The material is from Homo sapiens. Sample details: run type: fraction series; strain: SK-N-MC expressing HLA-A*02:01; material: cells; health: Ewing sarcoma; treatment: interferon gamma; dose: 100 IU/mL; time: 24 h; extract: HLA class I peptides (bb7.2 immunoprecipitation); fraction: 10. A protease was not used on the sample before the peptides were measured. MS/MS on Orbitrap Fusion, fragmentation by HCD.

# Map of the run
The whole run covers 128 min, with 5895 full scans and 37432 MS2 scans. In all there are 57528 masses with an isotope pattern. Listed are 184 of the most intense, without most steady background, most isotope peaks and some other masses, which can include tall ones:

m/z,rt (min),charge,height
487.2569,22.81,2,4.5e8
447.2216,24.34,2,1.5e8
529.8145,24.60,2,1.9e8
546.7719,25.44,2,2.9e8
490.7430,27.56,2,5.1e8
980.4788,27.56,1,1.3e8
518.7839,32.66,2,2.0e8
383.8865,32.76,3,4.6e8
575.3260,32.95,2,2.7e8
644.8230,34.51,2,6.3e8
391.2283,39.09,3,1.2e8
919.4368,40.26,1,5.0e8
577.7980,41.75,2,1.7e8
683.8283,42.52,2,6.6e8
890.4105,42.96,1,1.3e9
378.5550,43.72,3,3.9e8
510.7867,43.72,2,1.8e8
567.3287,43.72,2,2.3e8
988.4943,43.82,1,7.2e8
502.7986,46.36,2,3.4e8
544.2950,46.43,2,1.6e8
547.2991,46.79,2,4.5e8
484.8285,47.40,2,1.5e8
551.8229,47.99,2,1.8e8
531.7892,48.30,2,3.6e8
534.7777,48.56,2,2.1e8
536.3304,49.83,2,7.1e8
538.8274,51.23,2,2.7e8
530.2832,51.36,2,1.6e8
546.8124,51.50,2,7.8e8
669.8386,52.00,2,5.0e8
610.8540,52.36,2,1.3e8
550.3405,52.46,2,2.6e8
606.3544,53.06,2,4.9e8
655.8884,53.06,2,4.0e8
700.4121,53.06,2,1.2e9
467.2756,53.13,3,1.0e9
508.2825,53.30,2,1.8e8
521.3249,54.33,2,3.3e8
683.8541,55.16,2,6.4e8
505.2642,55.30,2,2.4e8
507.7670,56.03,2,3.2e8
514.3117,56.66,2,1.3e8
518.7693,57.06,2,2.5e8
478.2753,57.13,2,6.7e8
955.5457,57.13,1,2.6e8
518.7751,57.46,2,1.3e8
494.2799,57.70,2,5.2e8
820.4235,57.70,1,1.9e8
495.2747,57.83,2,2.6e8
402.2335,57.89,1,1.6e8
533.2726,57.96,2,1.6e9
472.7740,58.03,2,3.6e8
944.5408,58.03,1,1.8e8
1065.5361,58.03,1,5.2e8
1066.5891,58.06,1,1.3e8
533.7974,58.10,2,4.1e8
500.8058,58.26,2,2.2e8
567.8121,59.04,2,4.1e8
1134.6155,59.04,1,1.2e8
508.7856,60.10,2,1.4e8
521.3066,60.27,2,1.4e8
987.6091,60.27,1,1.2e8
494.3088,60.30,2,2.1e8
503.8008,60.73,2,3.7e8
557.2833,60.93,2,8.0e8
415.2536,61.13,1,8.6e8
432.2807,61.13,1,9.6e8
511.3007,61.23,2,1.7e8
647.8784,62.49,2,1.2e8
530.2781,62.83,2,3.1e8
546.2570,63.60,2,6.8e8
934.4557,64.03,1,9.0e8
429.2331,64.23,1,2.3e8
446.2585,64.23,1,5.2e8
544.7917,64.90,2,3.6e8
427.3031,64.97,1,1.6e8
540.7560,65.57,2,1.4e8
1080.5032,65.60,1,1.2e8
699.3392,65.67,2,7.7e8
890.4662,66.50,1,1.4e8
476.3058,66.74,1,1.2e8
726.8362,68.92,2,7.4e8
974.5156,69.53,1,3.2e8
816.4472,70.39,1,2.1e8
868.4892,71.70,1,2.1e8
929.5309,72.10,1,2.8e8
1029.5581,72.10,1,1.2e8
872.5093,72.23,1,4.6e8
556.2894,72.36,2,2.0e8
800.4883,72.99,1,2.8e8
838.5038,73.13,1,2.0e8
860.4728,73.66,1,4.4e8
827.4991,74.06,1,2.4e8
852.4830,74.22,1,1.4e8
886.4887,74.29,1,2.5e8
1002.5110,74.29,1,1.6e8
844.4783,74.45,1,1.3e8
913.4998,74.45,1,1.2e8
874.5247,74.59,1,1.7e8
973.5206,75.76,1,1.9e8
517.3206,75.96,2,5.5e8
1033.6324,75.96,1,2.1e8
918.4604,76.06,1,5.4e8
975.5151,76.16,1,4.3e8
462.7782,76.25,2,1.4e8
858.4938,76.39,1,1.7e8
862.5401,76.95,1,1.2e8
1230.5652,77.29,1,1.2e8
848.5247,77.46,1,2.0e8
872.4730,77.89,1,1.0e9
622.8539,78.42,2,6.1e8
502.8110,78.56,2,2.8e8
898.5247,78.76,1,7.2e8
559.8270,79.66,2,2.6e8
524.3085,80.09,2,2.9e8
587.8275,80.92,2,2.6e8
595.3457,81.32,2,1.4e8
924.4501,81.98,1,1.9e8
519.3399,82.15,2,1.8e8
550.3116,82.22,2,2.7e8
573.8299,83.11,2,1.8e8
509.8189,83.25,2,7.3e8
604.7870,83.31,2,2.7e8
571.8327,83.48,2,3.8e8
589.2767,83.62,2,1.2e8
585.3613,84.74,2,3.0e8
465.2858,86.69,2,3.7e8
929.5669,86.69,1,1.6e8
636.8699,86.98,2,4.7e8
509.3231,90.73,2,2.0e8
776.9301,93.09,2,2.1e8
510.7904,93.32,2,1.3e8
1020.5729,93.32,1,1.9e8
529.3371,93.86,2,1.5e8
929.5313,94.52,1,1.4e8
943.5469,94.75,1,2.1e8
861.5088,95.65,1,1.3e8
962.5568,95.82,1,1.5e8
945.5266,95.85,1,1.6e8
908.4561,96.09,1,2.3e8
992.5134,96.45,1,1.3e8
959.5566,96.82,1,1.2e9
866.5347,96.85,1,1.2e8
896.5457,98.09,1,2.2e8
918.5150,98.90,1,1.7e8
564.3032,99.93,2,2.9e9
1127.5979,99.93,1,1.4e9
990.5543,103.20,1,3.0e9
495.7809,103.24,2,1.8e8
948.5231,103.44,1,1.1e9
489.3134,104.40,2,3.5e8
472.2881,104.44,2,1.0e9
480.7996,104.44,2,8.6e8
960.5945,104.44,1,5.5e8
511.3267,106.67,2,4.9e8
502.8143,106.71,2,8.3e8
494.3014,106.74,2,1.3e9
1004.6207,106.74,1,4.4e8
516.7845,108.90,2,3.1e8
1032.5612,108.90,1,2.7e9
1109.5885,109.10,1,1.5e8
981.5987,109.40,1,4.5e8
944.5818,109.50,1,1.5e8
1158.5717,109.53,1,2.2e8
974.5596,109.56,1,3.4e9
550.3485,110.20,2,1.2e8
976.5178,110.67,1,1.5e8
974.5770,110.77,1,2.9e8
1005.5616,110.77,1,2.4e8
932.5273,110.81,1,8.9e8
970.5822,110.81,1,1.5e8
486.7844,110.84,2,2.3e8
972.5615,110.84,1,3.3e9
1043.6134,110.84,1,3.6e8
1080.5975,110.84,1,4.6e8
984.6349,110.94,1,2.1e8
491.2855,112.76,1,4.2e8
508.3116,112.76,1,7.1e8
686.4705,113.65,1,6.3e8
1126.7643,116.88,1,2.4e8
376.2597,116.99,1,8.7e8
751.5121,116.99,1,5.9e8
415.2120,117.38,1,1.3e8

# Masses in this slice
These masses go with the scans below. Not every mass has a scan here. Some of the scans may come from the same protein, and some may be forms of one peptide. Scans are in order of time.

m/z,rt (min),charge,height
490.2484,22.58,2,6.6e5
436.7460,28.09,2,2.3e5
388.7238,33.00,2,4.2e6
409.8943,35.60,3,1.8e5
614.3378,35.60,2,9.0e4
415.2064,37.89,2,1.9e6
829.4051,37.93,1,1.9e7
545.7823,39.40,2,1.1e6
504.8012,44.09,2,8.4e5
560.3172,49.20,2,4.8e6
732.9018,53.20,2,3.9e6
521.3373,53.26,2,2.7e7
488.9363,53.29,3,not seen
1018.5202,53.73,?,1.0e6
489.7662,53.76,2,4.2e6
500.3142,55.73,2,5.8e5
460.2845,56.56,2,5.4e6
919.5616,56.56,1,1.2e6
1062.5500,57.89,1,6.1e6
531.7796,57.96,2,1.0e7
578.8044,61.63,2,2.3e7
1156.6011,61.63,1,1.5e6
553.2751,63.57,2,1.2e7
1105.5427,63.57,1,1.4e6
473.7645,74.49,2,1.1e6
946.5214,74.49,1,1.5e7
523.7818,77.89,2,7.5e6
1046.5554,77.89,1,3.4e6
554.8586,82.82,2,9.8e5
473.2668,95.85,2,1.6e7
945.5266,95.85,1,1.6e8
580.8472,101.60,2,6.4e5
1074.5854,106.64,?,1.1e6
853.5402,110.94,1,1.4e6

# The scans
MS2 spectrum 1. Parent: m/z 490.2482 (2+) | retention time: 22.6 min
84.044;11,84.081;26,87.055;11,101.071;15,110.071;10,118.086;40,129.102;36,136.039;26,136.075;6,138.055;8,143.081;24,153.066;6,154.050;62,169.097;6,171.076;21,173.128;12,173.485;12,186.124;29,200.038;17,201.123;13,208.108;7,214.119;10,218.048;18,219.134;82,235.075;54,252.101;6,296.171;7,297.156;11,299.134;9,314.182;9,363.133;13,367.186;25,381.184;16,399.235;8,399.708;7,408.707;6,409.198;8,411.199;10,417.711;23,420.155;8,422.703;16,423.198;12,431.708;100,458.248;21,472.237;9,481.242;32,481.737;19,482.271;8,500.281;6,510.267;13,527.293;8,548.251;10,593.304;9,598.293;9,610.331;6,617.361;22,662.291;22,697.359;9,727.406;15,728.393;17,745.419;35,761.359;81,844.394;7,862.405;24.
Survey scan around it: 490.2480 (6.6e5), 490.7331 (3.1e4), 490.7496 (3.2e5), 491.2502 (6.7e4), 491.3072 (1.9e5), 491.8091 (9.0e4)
Ranked matches:
1) SM[Oxidation]QGKNVTV [99%]
Source protein: Zinc finger BED domain-containing protein 5 (ZBED5, Q49AG3)
Labelled peaks: 84.044 Q-NH3 immonium; 84.081 K-NH3 immonium; 87.055 N immonium; 101.071 Q immonium; 118.086 y1; 171.076 b2-CH4SO; 186.124 internal GK; 201.123 y2-H2O; 214.119 internal NV; 219.134 y2; 235.075 b2; 299.134 b3-CH4SO; 314.182 internal QGK; 363.133 b3; 381.184 b7^2; 399.235 internal GKNV; 420.155 b4; 422.703 b8-H2O^2; 423.198 b8-NH3^2; 431.708 b8^2; 458.248 precursor-CH4SO^2; 481.242 precursor-H2O^2; 481.737 precursor-NH3^2; 548.251 b5; 598.293 b6-CH4SO; 617.361 y6; 662.291 b6; 697.359 b7-CH4SO; 727.406 y7-H2O; 728.393 y7-NH3; 745.419 y7; 761.359 b7; 844.394 b8-H2O; 862.405 b8

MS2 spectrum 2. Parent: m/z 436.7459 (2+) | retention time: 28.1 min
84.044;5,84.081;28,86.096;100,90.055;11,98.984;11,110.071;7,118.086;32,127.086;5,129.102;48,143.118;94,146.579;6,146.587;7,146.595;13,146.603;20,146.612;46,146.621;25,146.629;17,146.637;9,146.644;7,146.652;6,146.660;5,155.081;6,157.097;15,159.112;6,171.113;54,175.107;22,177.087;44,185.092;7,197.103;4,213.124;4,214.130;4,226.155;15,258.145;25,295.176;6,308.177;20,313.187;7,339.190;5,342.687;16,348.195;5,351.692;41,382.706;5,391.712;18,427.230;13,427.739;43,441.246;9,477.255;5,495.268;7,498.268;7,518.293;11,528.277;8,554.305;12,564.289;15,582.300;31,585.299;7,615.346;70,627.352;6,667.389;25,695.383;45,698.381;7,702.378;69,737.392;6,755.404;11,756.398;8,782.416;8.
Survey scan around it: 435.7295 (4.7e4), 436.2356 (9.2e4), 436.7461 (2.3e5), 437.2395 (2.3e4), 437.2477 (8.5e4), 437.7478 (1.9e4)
Ranked matches:
1) GLSPKSGAGV [99%]
Source protein: Phospholipid phosphatase-related protein type 3 (PLPPR3, Q6T4P5)
Labelled peaks: 84.081 K-NH3 immonium; 86.096 L/I immonium; 118.086 y1; 143.118 a2; 157.097 y2-H2O; 171.113 b2; 175.107 y2; 185.092 internal SP; 226.155 internal PK; 258.145 b3; 295.176 internal SPK-H2O; 308.177 y7^2; 313.187 internal SPK; 342.687 y8-H2O^2; 351.692 y8^2; 427.739 precursor-H2O^2; 441.246 internal PKSGA; 498.268 internal PKSGAG; 518.293 y6; 615.346 y7; 627.352 b7; 698.381 b8; 702.378 y8; 737.392 b9-H2O; 755.404 b9

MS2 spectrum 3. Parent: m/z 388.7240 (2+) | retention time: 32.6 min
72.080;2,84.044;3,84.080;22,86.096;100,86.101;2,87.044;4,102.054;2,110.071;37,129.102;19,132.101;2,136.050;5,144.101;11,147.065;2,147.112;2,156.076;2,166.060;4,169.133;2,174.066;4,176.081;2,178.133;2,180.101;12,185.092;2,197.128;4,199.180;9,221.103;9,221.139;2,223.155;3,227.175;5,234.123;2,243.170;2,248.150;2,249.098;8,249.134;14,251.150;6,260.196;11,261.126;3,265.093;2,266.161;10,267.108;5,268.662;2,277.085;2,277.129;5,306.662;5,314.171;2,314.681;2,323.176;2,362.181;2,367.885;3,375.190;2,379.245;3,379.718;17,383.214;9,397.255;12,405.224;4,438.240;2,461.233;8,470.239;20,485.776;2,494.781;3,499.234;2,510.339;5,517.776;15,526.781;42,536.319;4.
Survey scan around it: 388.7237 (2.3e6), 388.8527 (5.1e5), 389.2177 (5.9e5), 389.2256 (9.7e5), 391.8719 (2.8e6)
Ranked matches: no confident match

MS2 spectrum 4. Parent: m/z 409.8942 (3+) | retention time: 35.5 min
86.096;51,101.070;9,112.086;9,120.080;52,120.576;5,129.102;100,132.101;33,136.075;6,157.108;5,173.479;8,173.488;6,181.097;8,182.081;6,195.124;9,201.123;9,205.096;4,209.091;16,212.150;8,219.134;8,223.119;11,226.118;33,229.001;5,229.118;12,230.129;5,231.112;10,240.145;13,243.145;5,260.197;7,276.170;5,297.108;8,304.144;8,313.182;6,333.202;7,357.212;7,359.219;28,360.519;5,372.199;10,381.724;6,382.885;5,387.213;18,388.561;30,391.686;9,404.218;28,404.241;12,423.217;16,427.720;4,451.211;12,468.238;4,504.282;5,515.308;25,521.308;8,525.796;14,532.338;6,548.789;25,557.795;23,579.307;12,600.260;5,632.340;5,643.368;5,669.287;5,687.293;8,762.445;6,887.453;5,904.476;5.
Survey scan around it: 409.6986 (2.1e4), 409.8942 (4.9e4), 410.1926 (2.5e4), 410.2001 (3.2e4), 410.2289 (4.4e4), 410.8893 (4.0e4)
Ranked matches:
1) RM[Oxidation]FKQFNKL [99%]
Source protein: Transcription intermediary factor 1-beta (TRIM28, Q13263)
Labelled peaks: 86.096 L/I immonium; 101.070 Q immonium; 112.086 R-NH3 immonium; 120.080 F immonium; 132.101 y1; 240.145 b2-CH4SO; 260.197 y2; 304.144 b2; 357.212 y3-NH3; 387.213 b3-CH4SO; 388.561 precursor-CH4SO^3; 404.218 precursor-NH3^3; 423.217 a3; 427.720 b6^2; 451.211 b3; 504.282 y4-NH3; 515.308 b4-CH4SO; 521.308 y4; 548.789 b8^2; 579.307 b4; 632.340 y5-NH3; 643.368 b5-CH4SO; 904.476 b7-CH4SO

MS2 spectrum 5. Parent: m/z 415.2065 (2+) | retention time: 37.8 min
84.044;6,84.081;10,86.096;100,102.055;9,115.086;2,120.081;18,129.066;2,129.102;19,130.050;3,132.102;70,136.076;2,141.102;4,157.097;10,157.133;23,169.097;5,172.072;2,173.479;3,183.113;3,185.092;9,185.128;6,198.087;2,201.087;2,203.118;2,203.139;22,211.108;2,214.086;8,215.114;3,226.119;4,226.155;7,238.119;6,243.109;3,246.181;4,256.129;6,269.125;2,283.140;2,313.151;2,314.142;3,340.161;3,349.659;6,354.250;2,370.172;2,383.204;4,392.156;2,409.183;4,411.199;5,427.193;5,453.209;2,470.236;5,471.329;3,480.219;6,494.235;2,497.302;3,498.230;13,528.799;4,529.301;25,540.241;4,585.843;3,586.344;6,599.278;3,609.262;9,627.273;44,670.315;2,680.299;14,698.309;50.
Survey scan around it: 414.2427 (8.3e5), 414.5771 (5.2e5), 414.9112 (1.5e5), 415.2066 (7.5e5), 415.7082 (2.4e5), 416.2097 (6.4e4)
Ranked matches:
1) SPAGGGAEAL [99%]
Source protein: Transcription intermediary factor 1-beta (TRIM28, Q13263)
Labelled peaks: 84.044 E-H2O immonium; 86.096 L/I immonium; 102.055 E immonium; 129.066 internal AG; 132.102 y1; 141.102 internal PA-CO; 157.097 a2; 169.097 internal PA; 172.072 internal GGG; 185.092 b2; 185.128 y2-H2O; 201.087 internal AE; 203.139 y2; 226.119 internal PAG; 238.119 b3-H2O; 243.109 internal AGGG; 256.129 b3; 283.140 internal PAGG; 313.151 b4; 340.161 internal PAGGG; 370.172 b5; 409.183 b6-H2O; 411.199 internal PAGGGA; 427.193 b6; 470.236 a7; 480.219 b7-H2O; 498.230 b7; 599.278 a8; 609.262 b8-H2O; 627.273 b8; 670.315 a9; 680.299 b9-H2O; 698.309 b9

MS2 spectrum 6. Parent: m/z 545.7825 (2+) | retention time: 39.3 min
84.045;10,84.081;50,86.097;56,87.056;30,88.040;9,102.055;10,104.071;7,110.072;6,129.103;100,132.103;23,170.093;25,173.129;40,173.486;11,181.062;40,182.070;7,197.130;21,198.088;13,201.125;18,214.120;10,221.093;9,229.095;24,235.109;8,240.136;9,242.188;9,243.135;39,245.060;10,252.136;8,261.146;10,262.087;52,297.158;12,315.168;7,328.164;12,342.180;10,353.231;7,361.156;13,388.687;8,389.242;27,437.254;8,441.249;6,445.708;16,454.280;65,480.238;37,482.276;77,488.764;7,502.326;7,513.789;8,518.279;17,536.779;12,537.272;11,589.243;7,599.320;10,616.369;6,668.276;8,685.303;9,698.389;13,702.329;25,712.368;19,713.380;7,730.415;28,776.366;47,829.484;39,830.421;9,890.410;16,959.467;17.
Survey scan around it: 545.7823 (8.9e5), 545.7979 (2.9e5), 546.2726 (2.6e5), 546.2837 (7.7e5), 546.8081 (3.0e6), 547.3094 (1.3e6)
Ranked matches:
1) NM[Oxidation]VNNLKEI [99%]
Source protein: E3 ubiquitin-protein ligase TRIM21 (TRIM21, P19474)
Labelled peaks: 84.045 E-H2O immonium; 84.081 K-NH3 immonium; 86.097 L/I immonium; 87.056 a1; 102.055 E immonium; 132.103 y1; 198.088 b2-CH4SO; 243.135 y2-H2O; 245.060 b2-NH3; 261.146 y2; 262.087 b2; 297.158 b3-CH4SO; 328.164 internal VNN; 342.180 internal NNL; 361.156 b3; 389.242 y3; 441.249 internal VNNL; 480.238 b8^2; 488.764 y8^2; 502.326 y4; 513.789 precursor-CH4SO^2; 536.779 precursor-H2O^2; 537.272 precursor-NH3^2; 589.243 b5; 616.369 y5; 685.303 b6-NH3; 702.329 b6; 730.415 y6; 829.484 y7; 830.421 b7; 959.467 b8

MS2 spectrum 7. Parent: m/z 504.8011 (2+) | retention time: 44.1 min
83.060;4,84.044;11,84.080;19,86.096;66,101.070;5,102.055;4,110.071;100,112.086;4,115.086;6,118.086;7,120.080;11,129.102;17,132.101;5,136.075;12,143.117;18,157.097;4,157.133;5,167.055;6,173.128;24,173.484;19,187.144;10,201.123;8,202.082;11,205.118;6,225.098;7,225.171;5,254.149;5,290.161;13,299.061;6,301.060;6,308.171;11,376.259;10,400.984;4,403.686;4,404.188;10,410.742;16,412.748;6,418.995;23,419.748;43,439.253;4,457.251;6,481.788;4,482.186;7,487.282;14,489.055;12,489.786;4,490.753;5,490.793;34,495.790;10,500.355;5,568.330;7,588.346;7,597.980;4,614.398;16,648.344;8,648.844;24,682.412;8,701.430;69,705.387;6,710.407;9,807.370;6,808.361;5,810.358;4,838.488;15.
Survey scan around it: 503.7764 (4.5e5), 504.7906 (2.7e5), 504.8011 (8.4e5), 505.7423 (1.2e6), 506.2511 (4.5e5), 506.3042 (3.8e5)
Ranked matches:
1) GLHSNVRLL [99%]
Source protein: Anaphase-promoting complex subunit 7 (ANAPC7, Q9UJX3)
Labelled peaks: 86.096 L/I immonium; 110.071 H immonium; 112.086 R-NH3 immonium; 132.101 y1; 143.117 a2; 202.082 internal SN; 225.098 internal HS; 290.161 b3-H2O; 308.171 b3; 410.742 y7-H2O^2; 419.748 y7^2; 439.253 b8^2; 457.251 internal SNVR; 500.355 y4; 614.398 y5; 701.430 y6; 838.488 y7

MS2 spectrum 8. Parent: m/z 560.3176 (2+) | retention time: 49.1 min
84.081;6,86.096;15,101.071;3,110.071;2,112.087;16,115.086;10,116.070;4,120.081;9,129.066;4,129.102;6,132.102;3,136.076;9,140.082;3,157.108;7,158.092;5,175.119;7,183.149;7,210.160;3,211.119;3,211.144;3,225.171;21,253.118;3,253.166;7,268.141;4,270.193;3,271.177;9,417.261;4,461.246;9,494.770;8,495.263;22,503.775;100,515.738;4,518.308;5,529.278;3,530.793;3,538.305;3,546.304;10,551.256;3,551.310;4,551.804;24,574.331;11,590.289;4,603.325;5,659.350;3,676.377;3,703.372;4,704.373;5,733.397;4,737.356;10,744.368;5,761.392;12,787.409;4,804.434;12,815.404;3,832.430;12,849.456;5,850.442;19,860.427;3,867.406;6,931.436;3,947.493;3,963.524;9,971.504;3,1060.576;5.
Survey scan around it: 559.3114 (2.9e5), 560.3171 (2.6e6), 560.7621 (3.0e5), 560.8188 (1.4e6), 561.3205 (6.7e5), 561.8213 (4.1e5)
Ranked matches:
1) RLFEGTGARL [99%]
Source protein: TELO2-interacting protein 2 (TTI2, Q6NXR4)
Labelled peaks: 86.096 L/I immonium; 112.087 R-NH3 immonium; 120.081 F immonium; 132.102 y1; 253.166 b2-NH3; 270.193 b2; 271.177 y2-NH3; 417.261 b3; 494.770 b9^2; 518.308 a4; 529.278 b4-NH3; 546.304 b4; 551.310 precursor-H2O^2; 551.804 precursor-NH3^2; 574.331 y6; 603.325 b5; 676.377 a6; 703.372 y7; 704.373 b6; 733.397 a7; 744.368 b7-NH3; 761.392 b7; 804.434 a8; 815.404 b8-NH3; 832.430 b8; 850.442 y8; 963.524 y9; 971.504 b9-NH3

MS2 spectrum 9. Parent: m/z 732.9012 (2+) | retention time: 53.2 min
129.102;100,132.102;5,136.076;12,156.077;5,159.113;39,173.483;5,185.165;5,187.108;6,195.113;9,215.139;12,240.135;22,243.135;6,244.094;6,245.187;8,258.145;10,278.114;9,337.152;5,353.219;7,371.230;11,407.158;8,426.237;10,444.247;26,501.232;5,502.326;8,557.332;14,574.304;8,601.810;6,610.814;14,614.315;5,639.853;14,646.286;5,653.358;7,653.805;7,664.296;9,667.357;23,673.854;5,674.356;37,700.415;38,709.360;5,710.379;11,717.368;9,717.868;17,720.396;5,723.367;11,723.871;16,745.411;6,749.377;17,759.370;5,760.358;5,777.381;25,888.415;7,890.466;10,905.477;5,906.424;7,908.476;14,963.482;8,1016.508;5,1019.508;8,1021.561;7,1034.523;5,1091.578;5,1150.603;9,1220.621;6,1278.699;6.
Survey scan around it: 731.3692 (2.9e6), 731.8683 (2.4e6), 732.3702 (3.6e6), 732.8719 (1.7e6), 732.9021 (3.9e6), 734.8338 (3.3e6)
Ranked matches:
1) SVKEIYNEKELL [99%]
Source protein: Eukaryotic translation initiation factor 3 subunit E (EIF3E, P60228)
Labelled peaks: 132.102 y1; 136.076 Y immonium; 159.113 a2; 187.108 b2; 245.187 y2; 353.219 internal KEI-H2O; 371.230 internal KEI; 407.158 internal YNE; 426.237 b4-H2O; 444.247 b4; 501.232 internal NEKE; 502.326 y4; 557.332 b5; 601.810 b10-H2O^2; 610.814 b10^2; 639.853 y10^2; 667.357 b11^2; 720.396 b6; 745.411 y6; 890.466 y7-H2O; 908.476 y7; 963.482 b8; 1021.561 y8; 1091.578 b9; 1150.603 y9; 1220.621 b10; 1278.699 y10

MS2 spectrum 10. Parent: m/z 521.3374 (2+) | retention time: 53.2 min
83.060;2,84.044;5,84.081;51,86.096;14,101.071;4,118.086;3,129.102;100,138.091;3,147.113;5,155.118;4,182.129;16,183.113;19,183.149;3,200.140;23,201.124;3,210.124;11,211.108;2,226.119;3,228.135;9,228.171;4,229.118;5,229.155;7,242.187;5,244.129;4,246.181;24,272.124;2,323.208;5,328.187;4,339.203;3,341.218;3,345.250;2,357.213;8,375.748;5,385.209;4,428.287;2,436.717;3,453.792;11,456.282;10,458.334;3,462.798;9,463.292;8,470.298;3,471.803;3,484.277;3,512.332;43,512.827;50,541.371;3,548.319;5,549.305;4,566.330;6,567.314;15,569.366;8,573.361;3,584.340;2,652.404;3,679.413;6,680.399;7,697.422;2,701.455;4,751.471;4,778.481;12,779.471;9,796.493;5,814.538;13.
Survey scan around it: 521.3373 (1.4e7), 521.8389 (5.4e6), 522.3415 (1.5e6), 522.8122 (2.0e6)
Ranked matches:
1) QVLKDLVKV [99%]
Source protein: Eukaryotic translation initiation factor 3 subunit E (EIF3E, P60228)
Labelled peaks: 84.044 Q-NH3 immonium; 84.081 K-NH3 immonium; 86.096 L/I immonium; 101.071 a1; 118.086 y1; 200.140 a2; 201.124 internal DL-CO; 210.124 b2-H2O; 211.108 b2-NH3; 228.135 b2; 228.171 y2-H2O; 229.118 internal DL; 229.155 y2-NH3; 242.187 internal LK; 244.129 internal KD; 246.181 y2; 323.208 b3-H2O; 328.187 internal DLV; 341.218 b3; 345.250 y3; 357.213 internal LKD; 453.792 b8-H2O^2; 456.282 internal VLKD; 458.334 y4; 462.798 b8^2; 470.298 internal LKDL; 512.332 precursor-H2O^2; 512.827 precursor-NH3^2; 566.330 b5-H2O; 567.314 b5-NH3; 573.361 y5; 584.340 b5; 679.413 b6-H2O; 680.399 b6-NH3; 697.422 b6; 701.455 y6; 778.481 b7-H2O; 779.471 b7-NH3; 796.493 b7; 814.538 y7

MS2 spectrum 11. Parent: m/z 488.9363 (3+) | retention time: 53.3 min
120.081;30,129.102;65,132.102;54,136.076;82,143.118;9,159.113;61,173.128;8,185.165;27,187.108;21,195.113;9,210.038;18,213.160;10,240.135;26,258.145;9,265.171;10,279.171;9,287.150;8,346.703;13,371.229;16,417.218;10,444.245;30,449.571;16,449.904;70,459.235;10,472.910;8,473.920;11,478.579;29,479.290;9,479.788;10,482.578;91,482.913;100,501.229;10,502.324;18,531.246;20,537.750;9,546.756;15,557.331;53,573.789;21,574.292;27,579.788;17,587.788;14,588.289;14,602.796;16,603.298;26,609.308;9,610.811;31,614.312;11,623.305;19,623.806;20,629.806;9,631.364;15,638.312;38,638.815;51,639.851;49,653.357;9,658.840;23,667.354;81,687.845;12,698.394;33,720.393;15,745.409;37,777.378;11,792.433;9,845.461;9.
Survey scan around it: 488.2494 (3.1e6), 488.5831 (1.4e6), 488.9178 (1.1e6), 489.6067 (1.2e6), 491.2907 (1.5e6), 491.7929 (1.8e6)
The same neutral mass as scan 9, in a different charge state and at about the same time. Recurring here: scan 9's b5, b6, b10^2, b11^2, y1, y4, y6 and y10^2.
Ranked matches:
1) SVKEIYNEKELL [99%]
Source protein: Eukaryotic translation initiation factor 3 subunit E (EIF3E, P60228)
Labelled peaks: 132.102 y1; 136.076 Y immonium; 159.113 a2; 187.108 b2; 279.171 b5^2; 371.229 internal KEI; 444.245 b4; 501.229 internal NEKE; 502.324 y4; 557.331 b5; 610.811 b10^2; 631.364 y5; 639.851 y10^2; 658.840 b11-NH3^2; 667.354 b11^2; 720.393 b6; 745.409 y6

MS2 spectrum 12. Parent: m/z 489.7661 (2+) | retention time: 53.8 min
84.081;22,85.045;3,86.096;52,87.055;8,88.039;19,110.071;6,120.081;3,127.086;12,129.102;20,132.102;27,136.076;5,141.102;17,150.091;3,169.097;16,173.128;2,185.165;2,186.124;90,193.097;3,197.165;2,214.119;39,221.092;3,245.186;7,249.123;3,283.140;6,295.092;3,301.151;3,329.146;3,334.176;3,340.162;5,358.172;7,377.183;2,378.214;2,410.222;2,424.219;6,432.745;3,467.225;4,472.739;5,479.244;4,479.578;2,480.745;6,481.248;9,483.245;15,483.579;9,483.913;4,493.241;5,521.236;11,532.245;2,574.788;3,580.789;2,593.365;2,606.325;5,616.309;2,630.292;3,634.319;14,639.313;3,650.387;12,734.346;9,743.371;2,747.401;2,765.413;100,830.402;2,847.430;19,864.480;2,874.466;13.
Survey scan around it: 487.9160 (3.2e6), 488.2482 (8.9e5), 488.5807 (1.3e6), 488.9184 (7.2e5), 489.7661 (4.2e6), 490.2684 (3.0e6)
Ranked matches:
1) NVDGKGYLL [99%]
Source protein: Interferon regulatory factor 1 (IRF1, P10914)
Labelled peaks: 84.081 K-NH3 immonium; 86.096 L/I immonium; 87.055 a1; 88.039 D immonium; 132.102 y1; 136.076 Y immonium; 186.124 a2; 193.097 internal GY-CO; 214.119 b2; 221.092 internal GY; 245.186 y2; 249.123 b5-NH3^2; 301.151 a3; 329.146 b3; 334.176 internal GYL; 358.172 internal DGKG; 424.219 b8^2; 432.745 y8^2; 481.248 precursor-NH3^2; 593.365 y5; 650.387 y6; 734.346 b7; 747.401 y7-H2O; 765.413 y7; 830.402 b8-NH3; 847.430 b8; 864.480 y8

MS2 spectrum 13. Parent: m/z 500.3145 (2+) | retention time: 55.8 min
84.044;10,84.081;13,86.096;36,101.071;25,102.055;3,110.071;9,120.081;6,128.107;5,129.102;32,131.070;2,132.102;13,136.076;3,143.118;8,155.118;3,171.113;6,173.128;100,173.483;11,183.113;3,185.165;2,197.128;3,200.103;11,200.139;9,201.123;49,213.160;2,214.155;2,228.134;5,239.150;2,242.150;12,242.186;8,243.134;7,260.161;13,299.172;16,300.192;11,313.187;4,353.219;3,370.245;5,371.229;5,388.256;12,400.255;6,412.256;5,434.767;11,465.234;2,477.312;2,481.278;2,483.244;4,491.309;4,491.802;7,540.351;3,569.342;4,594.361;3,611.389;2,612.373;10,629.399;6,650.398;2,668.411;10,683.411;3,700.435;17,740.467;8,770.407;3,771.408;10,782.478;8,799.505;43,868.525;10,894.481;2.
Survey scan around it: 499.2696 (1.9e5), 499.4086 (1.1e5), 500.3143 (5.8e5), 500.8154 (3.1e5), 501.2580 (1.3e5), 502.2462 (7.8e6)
Ranked matches:
1) TVVAQLKQL [99%]
Source protein: Eukaryotic translation initiation factor 3 subunit E (EIF3E, P60228)
Labelled peaks: 84.044 Q-NH3 immonium; 84.081 K-NH3 immonium; 86.096 L/I immonium; 101.071 Q immonium; 132.102 y1; 143.118 internal VA-CO; 171.113 internal VA; 173.128 a2; 183.113 b2-H2O; 200.103 internal AQ; 201.123 b2; 242.150 y2-H2O; 242.186 internal LK; 243.134 y2-NH3; 260.161 y2; 299.172 internal VAQ; 300.192 b3; 313.187 internal AQL; 353.219 b4-H2O; 370.245 y3-H2O; 371.229 b4; 388.256 y3; 400.255 y7^2; 412.256 internal VAQL; 434.767 b8^2; 481.278 b5-H2O; 491.309 precursor-H2O^2; 491.802 precursor-NH3^2; 594.361 b6-H2O; 612.373 b6; 629.399 y5; 683.411 y6-NH3; 700.435 y6; 740.467 b7; 782.478 y7-NH3; 799.505 y7; 868.525 b8

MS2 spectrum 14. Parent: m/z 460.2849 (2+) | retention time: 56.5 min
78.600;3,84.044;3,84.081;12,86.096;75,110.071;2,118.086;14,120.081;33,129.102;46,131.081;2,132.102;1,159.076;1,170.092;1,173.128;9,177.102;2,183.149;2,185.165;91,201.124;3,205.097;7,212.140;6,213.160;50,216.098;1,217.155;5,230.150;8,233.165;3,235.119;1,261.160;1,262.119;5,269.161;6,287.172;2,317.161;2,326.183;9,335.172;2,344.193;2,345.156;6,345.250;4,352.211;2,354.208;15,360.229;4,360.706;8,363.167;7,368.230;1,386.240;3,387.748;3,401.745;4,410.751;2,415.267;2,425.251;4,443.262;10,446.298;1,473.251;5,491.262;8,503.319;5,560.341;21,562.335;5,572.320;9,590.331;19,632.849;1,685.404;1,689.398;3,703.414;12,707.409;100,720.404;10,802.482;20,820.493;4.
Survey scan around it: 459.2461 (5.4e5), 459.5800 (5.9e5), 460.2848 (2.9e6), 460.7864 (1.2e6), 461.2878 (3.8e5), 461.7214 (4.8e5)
Ranked matches:
1) VIFGGTKVV [99%]
Source protein: Endoplasmic reticulum transmembrane helix translocase (ATP13A1, Q9HD20)
Labelled peaks: 84.081 K-NH3 immonium; 86.096 L/I immonium; 118.086 y1; 120.081 F immonium; 131.081 internal GT-CO; 159.076 internal GT; 177.102 internal FG-CO; 185.165 a2; 205.097 internal FG; 212.140 internal TK-H2O; 213.160 b2; 216.098 internal GGT; 217.155 y2; 230.150 internal TK; 233.165 internal IF-CO; 261.160 internal IF; 262.119 internal FGG; 269.161 internal GTK-H2O; 287.172 internal GTK; 344.193 internal GGTK; 345.250 y3; 352.211 b7^2; 354.208 y7^2; 360.229 b3; 363.167 internal FGGT; 386.240 internal GTKV; 401.745 b8^2; 410.751 y8^2; 446.298 y4; 503.319 y5; 560.341 y6; 685.404 b7-H2O; 689.398 y7-H2O; 703.414 b7; 707.409 y7; 802.482 b8; 820.493 y8

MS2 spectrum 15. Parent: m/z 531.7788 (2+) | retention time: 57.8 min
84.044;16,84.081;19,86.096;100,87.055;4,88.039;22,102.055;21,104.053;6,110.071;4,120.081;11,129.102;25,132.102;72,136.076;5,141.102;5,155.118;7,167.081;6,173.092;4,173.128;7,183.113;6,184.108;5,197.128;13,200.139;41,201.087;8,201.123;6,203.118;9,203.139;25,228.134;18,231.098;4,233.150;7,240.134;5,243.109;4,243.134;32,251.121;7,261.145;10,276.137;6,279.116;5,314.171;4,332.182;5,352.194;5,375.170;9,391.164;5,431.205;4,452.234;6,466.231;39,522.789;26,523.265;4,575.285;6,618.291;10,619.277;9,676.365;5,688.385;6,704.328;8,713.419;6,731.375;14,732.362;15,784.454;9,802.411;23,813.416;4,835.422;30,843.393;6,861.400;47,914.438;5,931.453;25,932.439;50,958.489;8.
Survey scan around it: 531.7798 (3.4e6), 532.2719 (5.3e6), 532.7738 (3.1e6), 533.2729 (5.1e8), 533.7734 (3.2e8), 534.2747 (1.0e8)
Ranked matches:
1) NIM[Oxidation]KDIAEL [99%]
Source protein: Zinc finger protein 318 (ZNF318, Q5VUA4)
Labelled peaks: 84.044 E-H2O immonium; 84.081 K-NH3 immonium; 86.096 L/I immonium; 87.055 a1; 88.039 D immonium; 102.055 E immonium; 104.053 M immonium; 132.102 y1; 173.092 internal AE-CO; 200.139 a2; 201.087 internal AE; 228.134 b2; 243.134 y2-H2O; 261.145 y2; 276.137 internal M[Oxidation]K; 314.171 y3-H2O; 332.182 y3; 375.170 b3; 391.164 internal M[Oxidation]KD; 466.231 b8^2; 523.265 precursor-NH3^2; 618.291 b5; 688.385 y6; 731.375 b6; 802.411 b7; 835.422 y7; 931.453 b8
Looks chimeric with: KMTEELEAL (2+, m/z 532.27): 203.139 y2; 619.277 b5; 732.362 b6; 861.400 b7; 932.439 b8

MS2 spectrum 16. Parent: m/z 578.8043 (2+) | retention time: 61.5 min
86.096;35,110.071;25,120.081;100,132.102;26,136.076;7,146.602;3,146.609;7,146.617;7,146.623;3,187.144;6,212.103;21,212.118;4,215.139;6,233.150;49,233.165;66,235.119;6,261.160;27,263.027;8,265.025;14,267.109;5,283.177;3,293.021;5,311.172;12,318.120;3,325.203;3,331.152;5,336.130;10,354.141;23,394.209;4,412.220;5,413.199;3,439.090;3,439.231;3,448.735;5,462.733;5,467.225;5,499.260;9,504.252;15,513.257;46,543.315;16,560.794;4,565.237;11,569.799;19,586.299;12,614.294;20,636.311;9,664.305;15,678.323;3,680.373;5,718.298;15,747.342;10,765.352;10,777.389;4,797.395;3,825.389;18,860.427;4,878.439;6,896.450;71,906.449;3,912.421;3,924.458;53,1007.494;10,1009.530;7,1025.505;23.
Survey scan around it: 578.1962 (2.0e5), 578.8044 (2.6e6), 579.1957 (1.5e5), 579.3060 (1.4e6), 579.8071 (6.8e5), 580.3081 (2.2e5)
Ranked matches:
1) FLSEHPNVTL [99%]
Source protein: DNA dC->dU-editing enzyme APOBEC-3B (APOBEC3B, Q9UH17)
Labelled peaks: 86.096 L/I immonium; 110.071 H immonium; 120.081 F immonium; 132.102 y1; 212.103 internal PN; 215.139 y2-H2O; 233.150 y2; 233.165 a2; 235.119 internal HP; 261.160 b2; 267.109 internal EH; 311.172 internal PNV; 336.130 internal SEH-H2O; 354.141 internal SEH; 412.220 internal PNVT; 413.199 b7^2; 462.733 b8^2; 467.225 internal LSEH; 504.252 b9-H2O^2; 513.257 b9^2; 543.315 y5; 569.799 precursor-H2O^2; 586.299 a5; 614.294 b5; 680.373 y6; 797.395 a7; 825.389 b7; 878.439 y8-H2O; 896.450 y8; 906.449 b8-H2O; 924.458 b8; 1007.494 b9-H2O; 1009.530 y9; 1025.505 b9

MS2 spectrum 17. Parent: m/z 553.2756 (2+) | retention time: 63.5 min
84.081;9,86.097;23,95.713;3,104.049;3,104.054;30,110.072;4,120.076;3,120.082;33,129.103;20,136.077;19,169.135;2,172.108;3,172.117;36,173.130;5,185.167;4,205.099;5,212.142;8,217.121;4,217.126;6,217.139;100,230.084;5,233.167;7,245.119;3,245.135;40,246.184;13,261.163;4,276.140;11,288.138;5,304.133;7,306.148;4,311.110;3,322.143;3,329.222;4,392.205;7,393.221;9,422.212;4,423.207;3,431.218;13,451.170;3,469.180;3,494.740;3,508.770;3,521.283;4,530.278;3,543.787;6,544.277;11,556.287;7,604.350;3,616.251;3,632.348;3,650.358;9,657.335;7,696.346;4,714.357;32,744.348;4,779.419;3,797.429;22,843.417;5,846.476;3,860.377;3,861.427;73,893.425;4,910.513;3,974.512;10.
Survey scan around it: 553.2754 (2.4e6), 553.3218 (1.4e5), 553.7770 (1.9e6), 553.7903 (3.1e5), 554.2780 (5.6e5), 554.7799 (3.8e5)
Ranked matches:
1) MLFGTYM[Oxidation]KV [99%]
Source protein: Mitotic checkpoint serine/threonine-protein kinase BUB1 (BUB1, O43683)
Labelled peaks: 84.081 K-NH3 immonium; 86.097 L/I immonium; 104.054 M immonium; 120.082 F immonium; 136.077 Y immonium; 205.099 internal FG; 217.139 a2; 233.167 internal LF-CO; 245.135 b2; 246.184 y2; 261.163 internal LF; 276.140 internal M[Oxidation]K; 288.138 internal FGT-H2O; 304.133 internal GTY-H2O; 306.148 internal FGT; 311.110 internal YM[Oxidation]; 322.143 internal GTY; 329.222 y3-CH4SO; 392.205 b3; 393.221 y3; 422.212 y7-H2O^2; 431.218 y7^2; 469.180 internal GTYM[Oxidation]; 494.740 b8^2; 521.283 precursor-CH4SO^2; 544.277 precursor-H2O^2; 556.287 y4; 650.358 y6-CH4SO; 657.335 y5; 696.346 y6-H2O; 714.357 y6; 797.429 y7-CH4SO; 843.417 y7-H2O; 860.377 b7; 861.427 y7; 910.513 y8-CH4SO; 974.512 y8

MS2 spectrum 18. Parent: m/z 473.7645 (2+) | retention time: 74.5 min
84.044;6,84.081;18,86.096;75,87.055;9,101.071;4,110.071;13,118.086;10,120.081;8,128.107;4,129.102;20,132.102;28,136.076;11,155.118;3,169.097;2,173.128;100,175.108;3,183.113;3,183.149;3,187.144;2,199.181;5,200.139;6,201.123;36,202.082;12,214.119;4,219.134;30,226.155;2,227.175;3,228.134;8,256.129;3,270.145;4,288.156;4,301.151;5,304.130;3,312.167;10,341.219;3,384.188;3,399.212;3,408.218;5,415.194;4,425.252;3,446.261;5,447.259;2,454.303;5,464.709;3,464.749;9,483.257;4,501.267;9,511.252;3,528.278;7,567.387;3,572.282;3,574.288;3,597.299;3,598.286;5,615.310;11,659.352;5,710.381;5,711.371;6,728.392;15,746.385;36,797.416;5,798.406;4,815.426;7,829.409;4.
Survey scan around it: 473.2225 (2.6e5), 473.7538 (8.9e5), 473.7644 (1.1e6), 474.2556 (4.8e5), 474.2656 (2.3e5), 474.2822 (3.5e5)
Ranked matches:
1) SISNVNISI [99%]
Source protein: Bridge-like lipid transfer protein family member 2 (BLTP2, Q14667)
Labelled peaks: 86.096 L/I immonium; 87.055 N immonium; 132.102 y1; 173.128 a2; 183.113 b2-H2O; 200.139 internal NI-CO; 201.123 b2; 202.082 internal SN; 214.119 internal NV; 219.134 y2; 228.134 internal NI; 270.145 b3-H2O; 288.156 b3; 301.151 internal SNV; 384.188 b4-H2O; 415.194 internal SNVN; 446.261 y4; 483.257 b5-H2O; 501.267 b5; 597.299 b6-H2O; 598.286 b6-NH3; 615.310 b6; 710.381 b7-H2O; 711.371 b7-NH3; 728.392 b7; 797.416 b8-H2O; 798.406 b8-NH3; 815.426 b8
Looks chimeric with: SLSSFLHGV (2+, m/z 473.75): 118.086 y1; 175.108 y2; 312.167 y3; 425.252 y4; 659.352 y6; 746.385 y7

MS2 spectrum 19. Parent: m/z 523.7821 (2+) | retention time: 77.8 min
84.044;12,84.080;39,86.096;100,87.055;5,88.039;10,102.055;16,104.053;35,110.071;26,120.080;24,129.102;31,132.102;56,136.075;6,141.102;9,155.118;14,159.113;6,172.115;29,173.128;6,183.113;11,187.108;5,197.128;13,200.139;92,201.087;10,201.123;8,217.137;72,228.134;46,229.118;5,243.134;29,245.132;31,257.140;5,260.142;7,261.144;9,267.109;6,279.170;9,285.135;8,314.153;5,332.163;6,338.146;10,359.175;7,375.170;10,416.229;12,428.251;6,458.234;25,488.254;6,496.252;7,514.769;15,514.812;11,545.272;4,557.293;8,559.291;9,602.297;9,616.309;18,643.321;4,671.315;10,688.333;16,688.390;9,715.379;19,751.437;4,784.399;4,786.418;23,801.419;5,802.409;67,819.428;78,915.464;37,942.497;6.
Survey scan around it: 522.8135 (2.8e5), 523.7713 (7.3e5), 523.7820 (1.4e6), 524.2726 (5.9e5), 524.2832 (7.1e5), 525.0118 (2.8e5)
Against scan 15, the neutral mass is about 15.99 Da lighter. Recurring here: that scan's b2, y1, y2 and y6. Shifted by that mass: that scan's b3 to 359.175, b5 to 602.297, b6 to 715.379, b7 to 786.418, b8 to 915.464.
Ranked matches:
1) NIMKDIAEL [98%]
Source protein: Zinc finger protein 318 (ZNF318, Q5VUA4)
Labelled peaks: 84.044 E-H2O immonium; 84.080 K-NH3 immonium; 86.096 L/I immonium; 87.055 a1; 88.039 D immonium; 102.055 E immonium; 104.053 M immonium; 132.102 y1; 200.139 a2; 201.087 internal AE; 201.123 internal DI-CO; 217.137 internal IM-CO; 228.134 b2; 229.118 internal DI; 243.134 y2-H2O; 245.132 internal IM; 260.142 internal MK; 261.144 y2; 359.175 b3; 375.170 internal MKD; 428.251 internal KDIA; 458.234 b8^2; 488.254 internal IMKD; 602.297 b5; 688.390 y6; 715.379 b6; 786.418 b7; 801.419 y7-H2O; 802.409 y7-NH3; 819.428 y7; 915.464 b8

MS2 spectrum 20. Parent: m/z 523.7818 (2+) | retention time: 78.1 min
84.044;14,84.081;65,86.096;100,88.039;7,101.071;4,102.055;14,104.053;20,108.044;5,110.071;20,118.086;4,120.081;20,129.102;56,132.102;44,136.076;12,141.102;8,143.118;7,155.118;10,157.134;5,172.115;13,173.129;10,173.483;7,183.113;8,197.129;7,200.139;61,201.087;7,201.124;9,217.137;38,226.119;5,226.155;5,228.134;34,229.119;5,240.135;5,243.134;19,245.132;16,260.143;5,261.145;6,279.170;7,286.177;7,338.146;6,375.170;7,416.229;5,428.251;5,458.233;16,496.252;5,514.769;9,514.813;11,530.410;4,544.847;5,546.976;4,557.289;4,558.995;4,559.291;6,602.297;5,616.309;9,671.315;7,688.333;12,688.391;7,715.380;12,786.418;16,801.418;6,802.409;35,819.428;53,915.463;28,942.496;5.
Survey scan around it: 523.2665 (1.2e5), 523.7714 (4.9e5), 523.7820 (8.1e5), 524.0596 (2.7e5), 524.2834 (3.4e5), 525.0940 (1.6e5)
The same precursor as scan 19 and at about the same time. Recurring here: that scan's b6, b7, b8, b8^2, y1, y2, y6 and y7.
Ranked matches:
1) NIMKDIAEL [99%]
Source protein: Zinc finger protein 318 (ZNF318, Q5VUA4)
Labelled peaks: 84.044 E-H2O immonium; 84.081 K-NH3 immonium; 86.096 L/I immonium; 88.039 D immonium; 102.055 E immonium; 104.053 M immonium; 132.102 y1; 200.139 a2; 201.087 internal AE; 201.124 internal DI-CO; 217.137 internal IM-CO; 228.134 b2; 229.119 internal DI; 243.134 y2-H2O; 245.132 internal IM; 260.143 internal MK; 261.145 y2; 375.170 internal MKD; 428.251 internal KDIA; 458.233 b8^2; 602.297 b5; 688.391 y6; 715.380 b6; 786.418 b7; 801.418 y7-H2O; 802.409 y7-NH3; 819.428 y7; 915.463 b8

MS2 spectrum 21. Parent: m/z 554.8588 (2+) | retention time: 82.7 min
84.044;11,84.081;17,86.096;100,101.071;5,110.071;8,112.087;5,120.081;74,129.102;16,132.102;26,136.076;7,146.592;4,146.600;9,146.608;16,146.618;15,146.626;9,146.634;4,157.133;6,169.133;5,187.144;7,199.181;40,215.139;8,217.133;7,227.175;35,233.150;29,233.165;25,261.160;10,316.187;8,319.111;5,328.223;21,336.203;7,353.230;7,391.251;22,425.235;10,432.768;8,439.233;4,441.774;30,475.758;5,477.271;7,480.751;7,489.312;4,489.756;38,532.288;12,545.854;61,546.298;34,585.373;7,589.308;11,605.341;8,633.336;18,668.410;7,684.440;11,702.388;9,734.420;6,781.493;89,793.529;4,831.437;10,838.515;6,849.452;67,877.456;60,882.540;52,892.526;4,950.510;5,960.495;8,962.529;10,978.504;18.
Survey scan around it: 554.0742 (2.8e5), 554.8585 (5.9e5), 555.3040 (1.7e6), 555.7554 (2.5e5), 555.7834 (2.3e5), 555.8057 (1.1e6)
Ranked matches:
1) LLTPVRLPSI [99%]
Source protein: Interferon regulatory factor 1 (IRF1, P10914)
Labelled peaks: 86.096 L/I immonium; 112.087 R-NH3 immonium; 132.102 y1; 187.144 internal LT-CO; 199.181 a2; 215.139 internal LT; 227.175 b2; 316.187 y3; 328.223 b3; 353.230 internal PVR; 391.251 y7^2; 432.768 y8-H2O^2; 441.774 y8^2; 489.312 b9^2; 545.854 precursor-H2O^2; 585.373 y5; 684.440 y6; 781.493 y7; 793.529 b7; 882.540 y8
Looks chimeric with: FLDRTPFTL (2+, m/z 555.30): 233.150 y2; 261.160 b2; 477.271 y4; 532.288 b4; 633.336 b5; 734.420 y6; 849.452 y7; 877.456 b7; 962.529 y8; 978.504 b8

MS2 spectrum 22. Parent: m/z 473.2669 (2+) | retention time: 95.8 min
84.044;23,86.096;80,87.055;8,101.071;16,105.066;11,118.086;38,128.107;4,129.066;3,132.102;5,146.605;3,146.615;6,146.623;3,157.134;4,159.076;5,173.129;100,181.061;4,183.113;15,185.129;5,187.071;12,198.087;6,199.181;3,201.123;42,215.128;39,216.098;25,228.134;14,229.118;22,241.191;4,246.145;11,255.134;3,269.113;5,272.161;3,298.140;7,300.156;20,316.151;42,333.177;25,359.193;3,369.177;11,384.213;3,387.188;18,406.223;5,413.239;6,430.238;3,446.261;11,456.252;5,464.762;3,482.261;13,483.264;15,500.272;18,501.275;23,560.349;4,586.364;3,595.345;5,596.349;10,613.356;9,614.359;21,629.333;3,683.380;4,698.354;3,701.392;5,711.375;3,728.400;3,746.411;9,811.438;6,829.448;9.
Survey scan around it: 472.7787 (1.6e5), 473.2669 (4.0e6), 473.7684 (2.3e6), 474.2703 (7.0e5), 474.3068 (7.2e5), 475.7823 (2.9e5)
Ranked matches:
1) SLDALLSQV [99%]
Source protein: Mediator of RNA polymerase II transcription subunit 8 (MED8, Q96G25)
Labelled peaks: 84.044 Q-NH3 immonium; 86.096 L/I immonium; 101.071 Q immonium; 118.086 y1; 157.134 internal AL-CO; 159.076 internal DA-CO; 173.129 a2; 183.113 b2-H2O; 185.129 internal AL; 187.071 internal DA; 198.087 internal SQ-H2O; 201.123 b2; 216.098 internal SQ; 228.134 y2-H2O; 229.118 y2-NH3; 246.145 y2; 298.140 b3-H2O; 300.156 internal LDA; 316.151 b3; 333.177 y3; 359.193 a4; 369.177 b4-H2O; 387.188 b4; 413.239 internal LDAL; 446.261 y4; 482.261 b5-H2O; 500.272 b5; 595.345 b6-H2O; 613.356 b6

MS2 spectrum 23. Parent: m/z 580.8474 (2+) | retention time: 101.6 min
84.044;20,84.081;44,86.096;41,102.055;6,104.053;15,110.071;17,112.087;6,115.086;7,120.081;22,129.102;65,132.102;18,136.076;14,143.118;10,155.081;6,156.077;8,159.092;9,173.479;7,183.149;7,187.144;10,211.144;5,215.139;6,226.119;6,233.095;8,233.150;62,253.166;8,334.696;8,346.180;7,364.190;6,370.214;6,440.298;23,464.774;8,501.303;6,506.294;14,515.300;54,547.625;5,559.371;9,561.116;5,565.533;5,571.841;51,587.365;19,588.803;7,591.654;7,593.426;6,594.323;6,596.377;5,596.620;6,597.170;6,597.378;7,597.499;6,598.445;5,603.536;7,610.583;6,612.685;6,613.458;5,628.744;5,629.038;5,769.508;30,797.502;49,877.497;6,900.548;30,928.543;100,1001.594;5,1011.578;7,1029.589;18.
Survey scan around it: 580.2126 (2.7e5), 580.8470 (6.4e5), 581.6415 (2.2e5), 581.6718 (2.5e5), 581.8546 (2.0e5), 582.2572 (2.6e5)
Ranked matches:
1) GLIRFPLMTI [99%]
Source protein: BTB/POZ domain-containing protein 2 (BTBD2, Q9BX70)
Labelled peaks: 86.096 L/I immonium; 104.053 M immonium; 112.087 R-NH3 immonium; 120.081 F immonium; 132.102 y1; 143.118 a2; 183.149 internal PL-CO; 211.144 internal PL; 215.139 y2-H2O; 233.095 internal MT; 233.150 y2; 346.180 y3-H2O; 364.190 y3; 440.298 b4; 464.774 b8^2; 506.294 b9-H2O^2; 515.300 b9^2; 559.371 a5; 571.841 precursor-H2O^2; 587.365 b5; 769.508 a7; 797.502 b7; 877.497 y7; 900.548 a8; 928.543 b8; 1001.594 a9; 1011.578 b9-H2O; 1029.589 b9

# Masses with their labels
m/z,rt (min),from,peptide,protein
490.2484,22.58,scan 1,SM[Oxidation]QGKNVTV,ZBED5
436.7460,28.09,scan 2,GLSPKSGAGV,PLPPR3
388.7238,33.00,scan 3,unknown,-
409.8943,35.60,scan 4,RM[Oxidation]FKQFNKL,TRIM28
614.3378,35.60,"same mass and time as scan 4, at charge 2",RM[Oxidation]FKQFNKL,TRIM28
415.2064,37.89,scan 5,SPAGGGAEAL,TRIM28
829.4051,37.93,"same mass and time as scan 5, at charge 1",SPAGGGAEAL,TRIM28
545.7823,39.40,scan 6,NM[Oxidation]VNNLKEI,TRIM21
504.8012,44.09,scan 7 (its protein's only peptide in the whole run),GLHSNVRLL,ANAPC7 (rests on one peptide)
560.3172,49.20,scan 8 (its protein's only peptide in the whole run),RLFEGTGARL,TTI2 (rests on one peptide)
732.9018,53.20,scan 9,SVKEIYNEKELL,EIF3E
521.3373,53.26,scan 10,QVLKDLVKV,EIF3E
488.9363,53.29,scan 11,SVKEIYNEKELL,EIF3E
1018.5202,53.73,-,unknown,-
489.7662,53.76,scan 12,NVDGKGYLL,IRF1
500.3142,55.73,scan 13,TVVAQLKQL,EIF3E
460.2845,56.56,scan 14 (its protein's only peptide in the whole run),VIFGGTKVV,ATP13A1 (rests on one peptide)
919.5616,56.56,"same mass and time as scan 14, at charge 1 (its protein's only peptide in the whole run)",VIFGGTKVV,ATP13A1 (rests on one peptide)
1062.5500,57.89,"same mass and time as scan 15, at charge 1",NIM[Oxidation]KDIAEL,ZNF318
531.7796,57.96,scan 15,NIM[Oxidation]KDIAEL,ZNF318
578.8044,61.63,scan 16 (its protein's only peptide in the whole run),FLSEHPNVTL,APOBEC3B (rests on one peptide)
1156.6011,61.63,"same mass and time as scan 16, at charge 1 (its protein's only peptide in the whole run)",FLSEHPNVTL,APOBEC3B (rests on one peptide)
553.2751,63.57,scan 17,MLFGTYM[Oxidation]KV,BUB1
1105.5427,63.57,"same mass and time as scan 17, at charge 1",MLFGTYM[Oxidation]KV,BUB1
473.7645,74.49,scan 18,SISNVNISI,BLTP2
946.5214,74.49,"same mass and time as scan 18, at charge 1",SISNVNISI,BLTP2
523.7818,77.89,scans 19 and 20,NIMKDIAEL,ZNF318
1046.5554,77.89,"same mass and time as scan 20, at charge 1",NIMKDIAEL,ZNF318
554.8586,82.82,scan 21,LLTPVRLPSI,IRF1
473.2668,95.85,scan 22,SLDALLSQV,MED8
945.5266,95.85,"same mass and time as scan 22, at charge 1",SLDALLSQV,MED8
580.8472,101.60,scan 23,GLIRFPLMTI,BTBD2
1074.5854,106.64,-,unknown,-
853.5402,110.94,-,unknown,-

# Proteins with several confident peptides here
- Scans 4 and 5: 2 peptides of Transcription intermediary factor 1-beta (TRIM28, Q13263). These scans cover residues 50-59 and 767-775 of its 835 residues.
- Scans 9, 10, 11 and 13: 3 peptides of Eukaryotic translation initiation factor 3 subunit E (EIF3E, P60228). These scans cover residues 27-38, 76-84 and 272-280 of its 445 residues.
- Scans 12 and 21: 2 peptides of Interferon regulatory factor 1 (IRF1, P10914). These scans cover residues 250-258 and 309-318 of its 325 residues.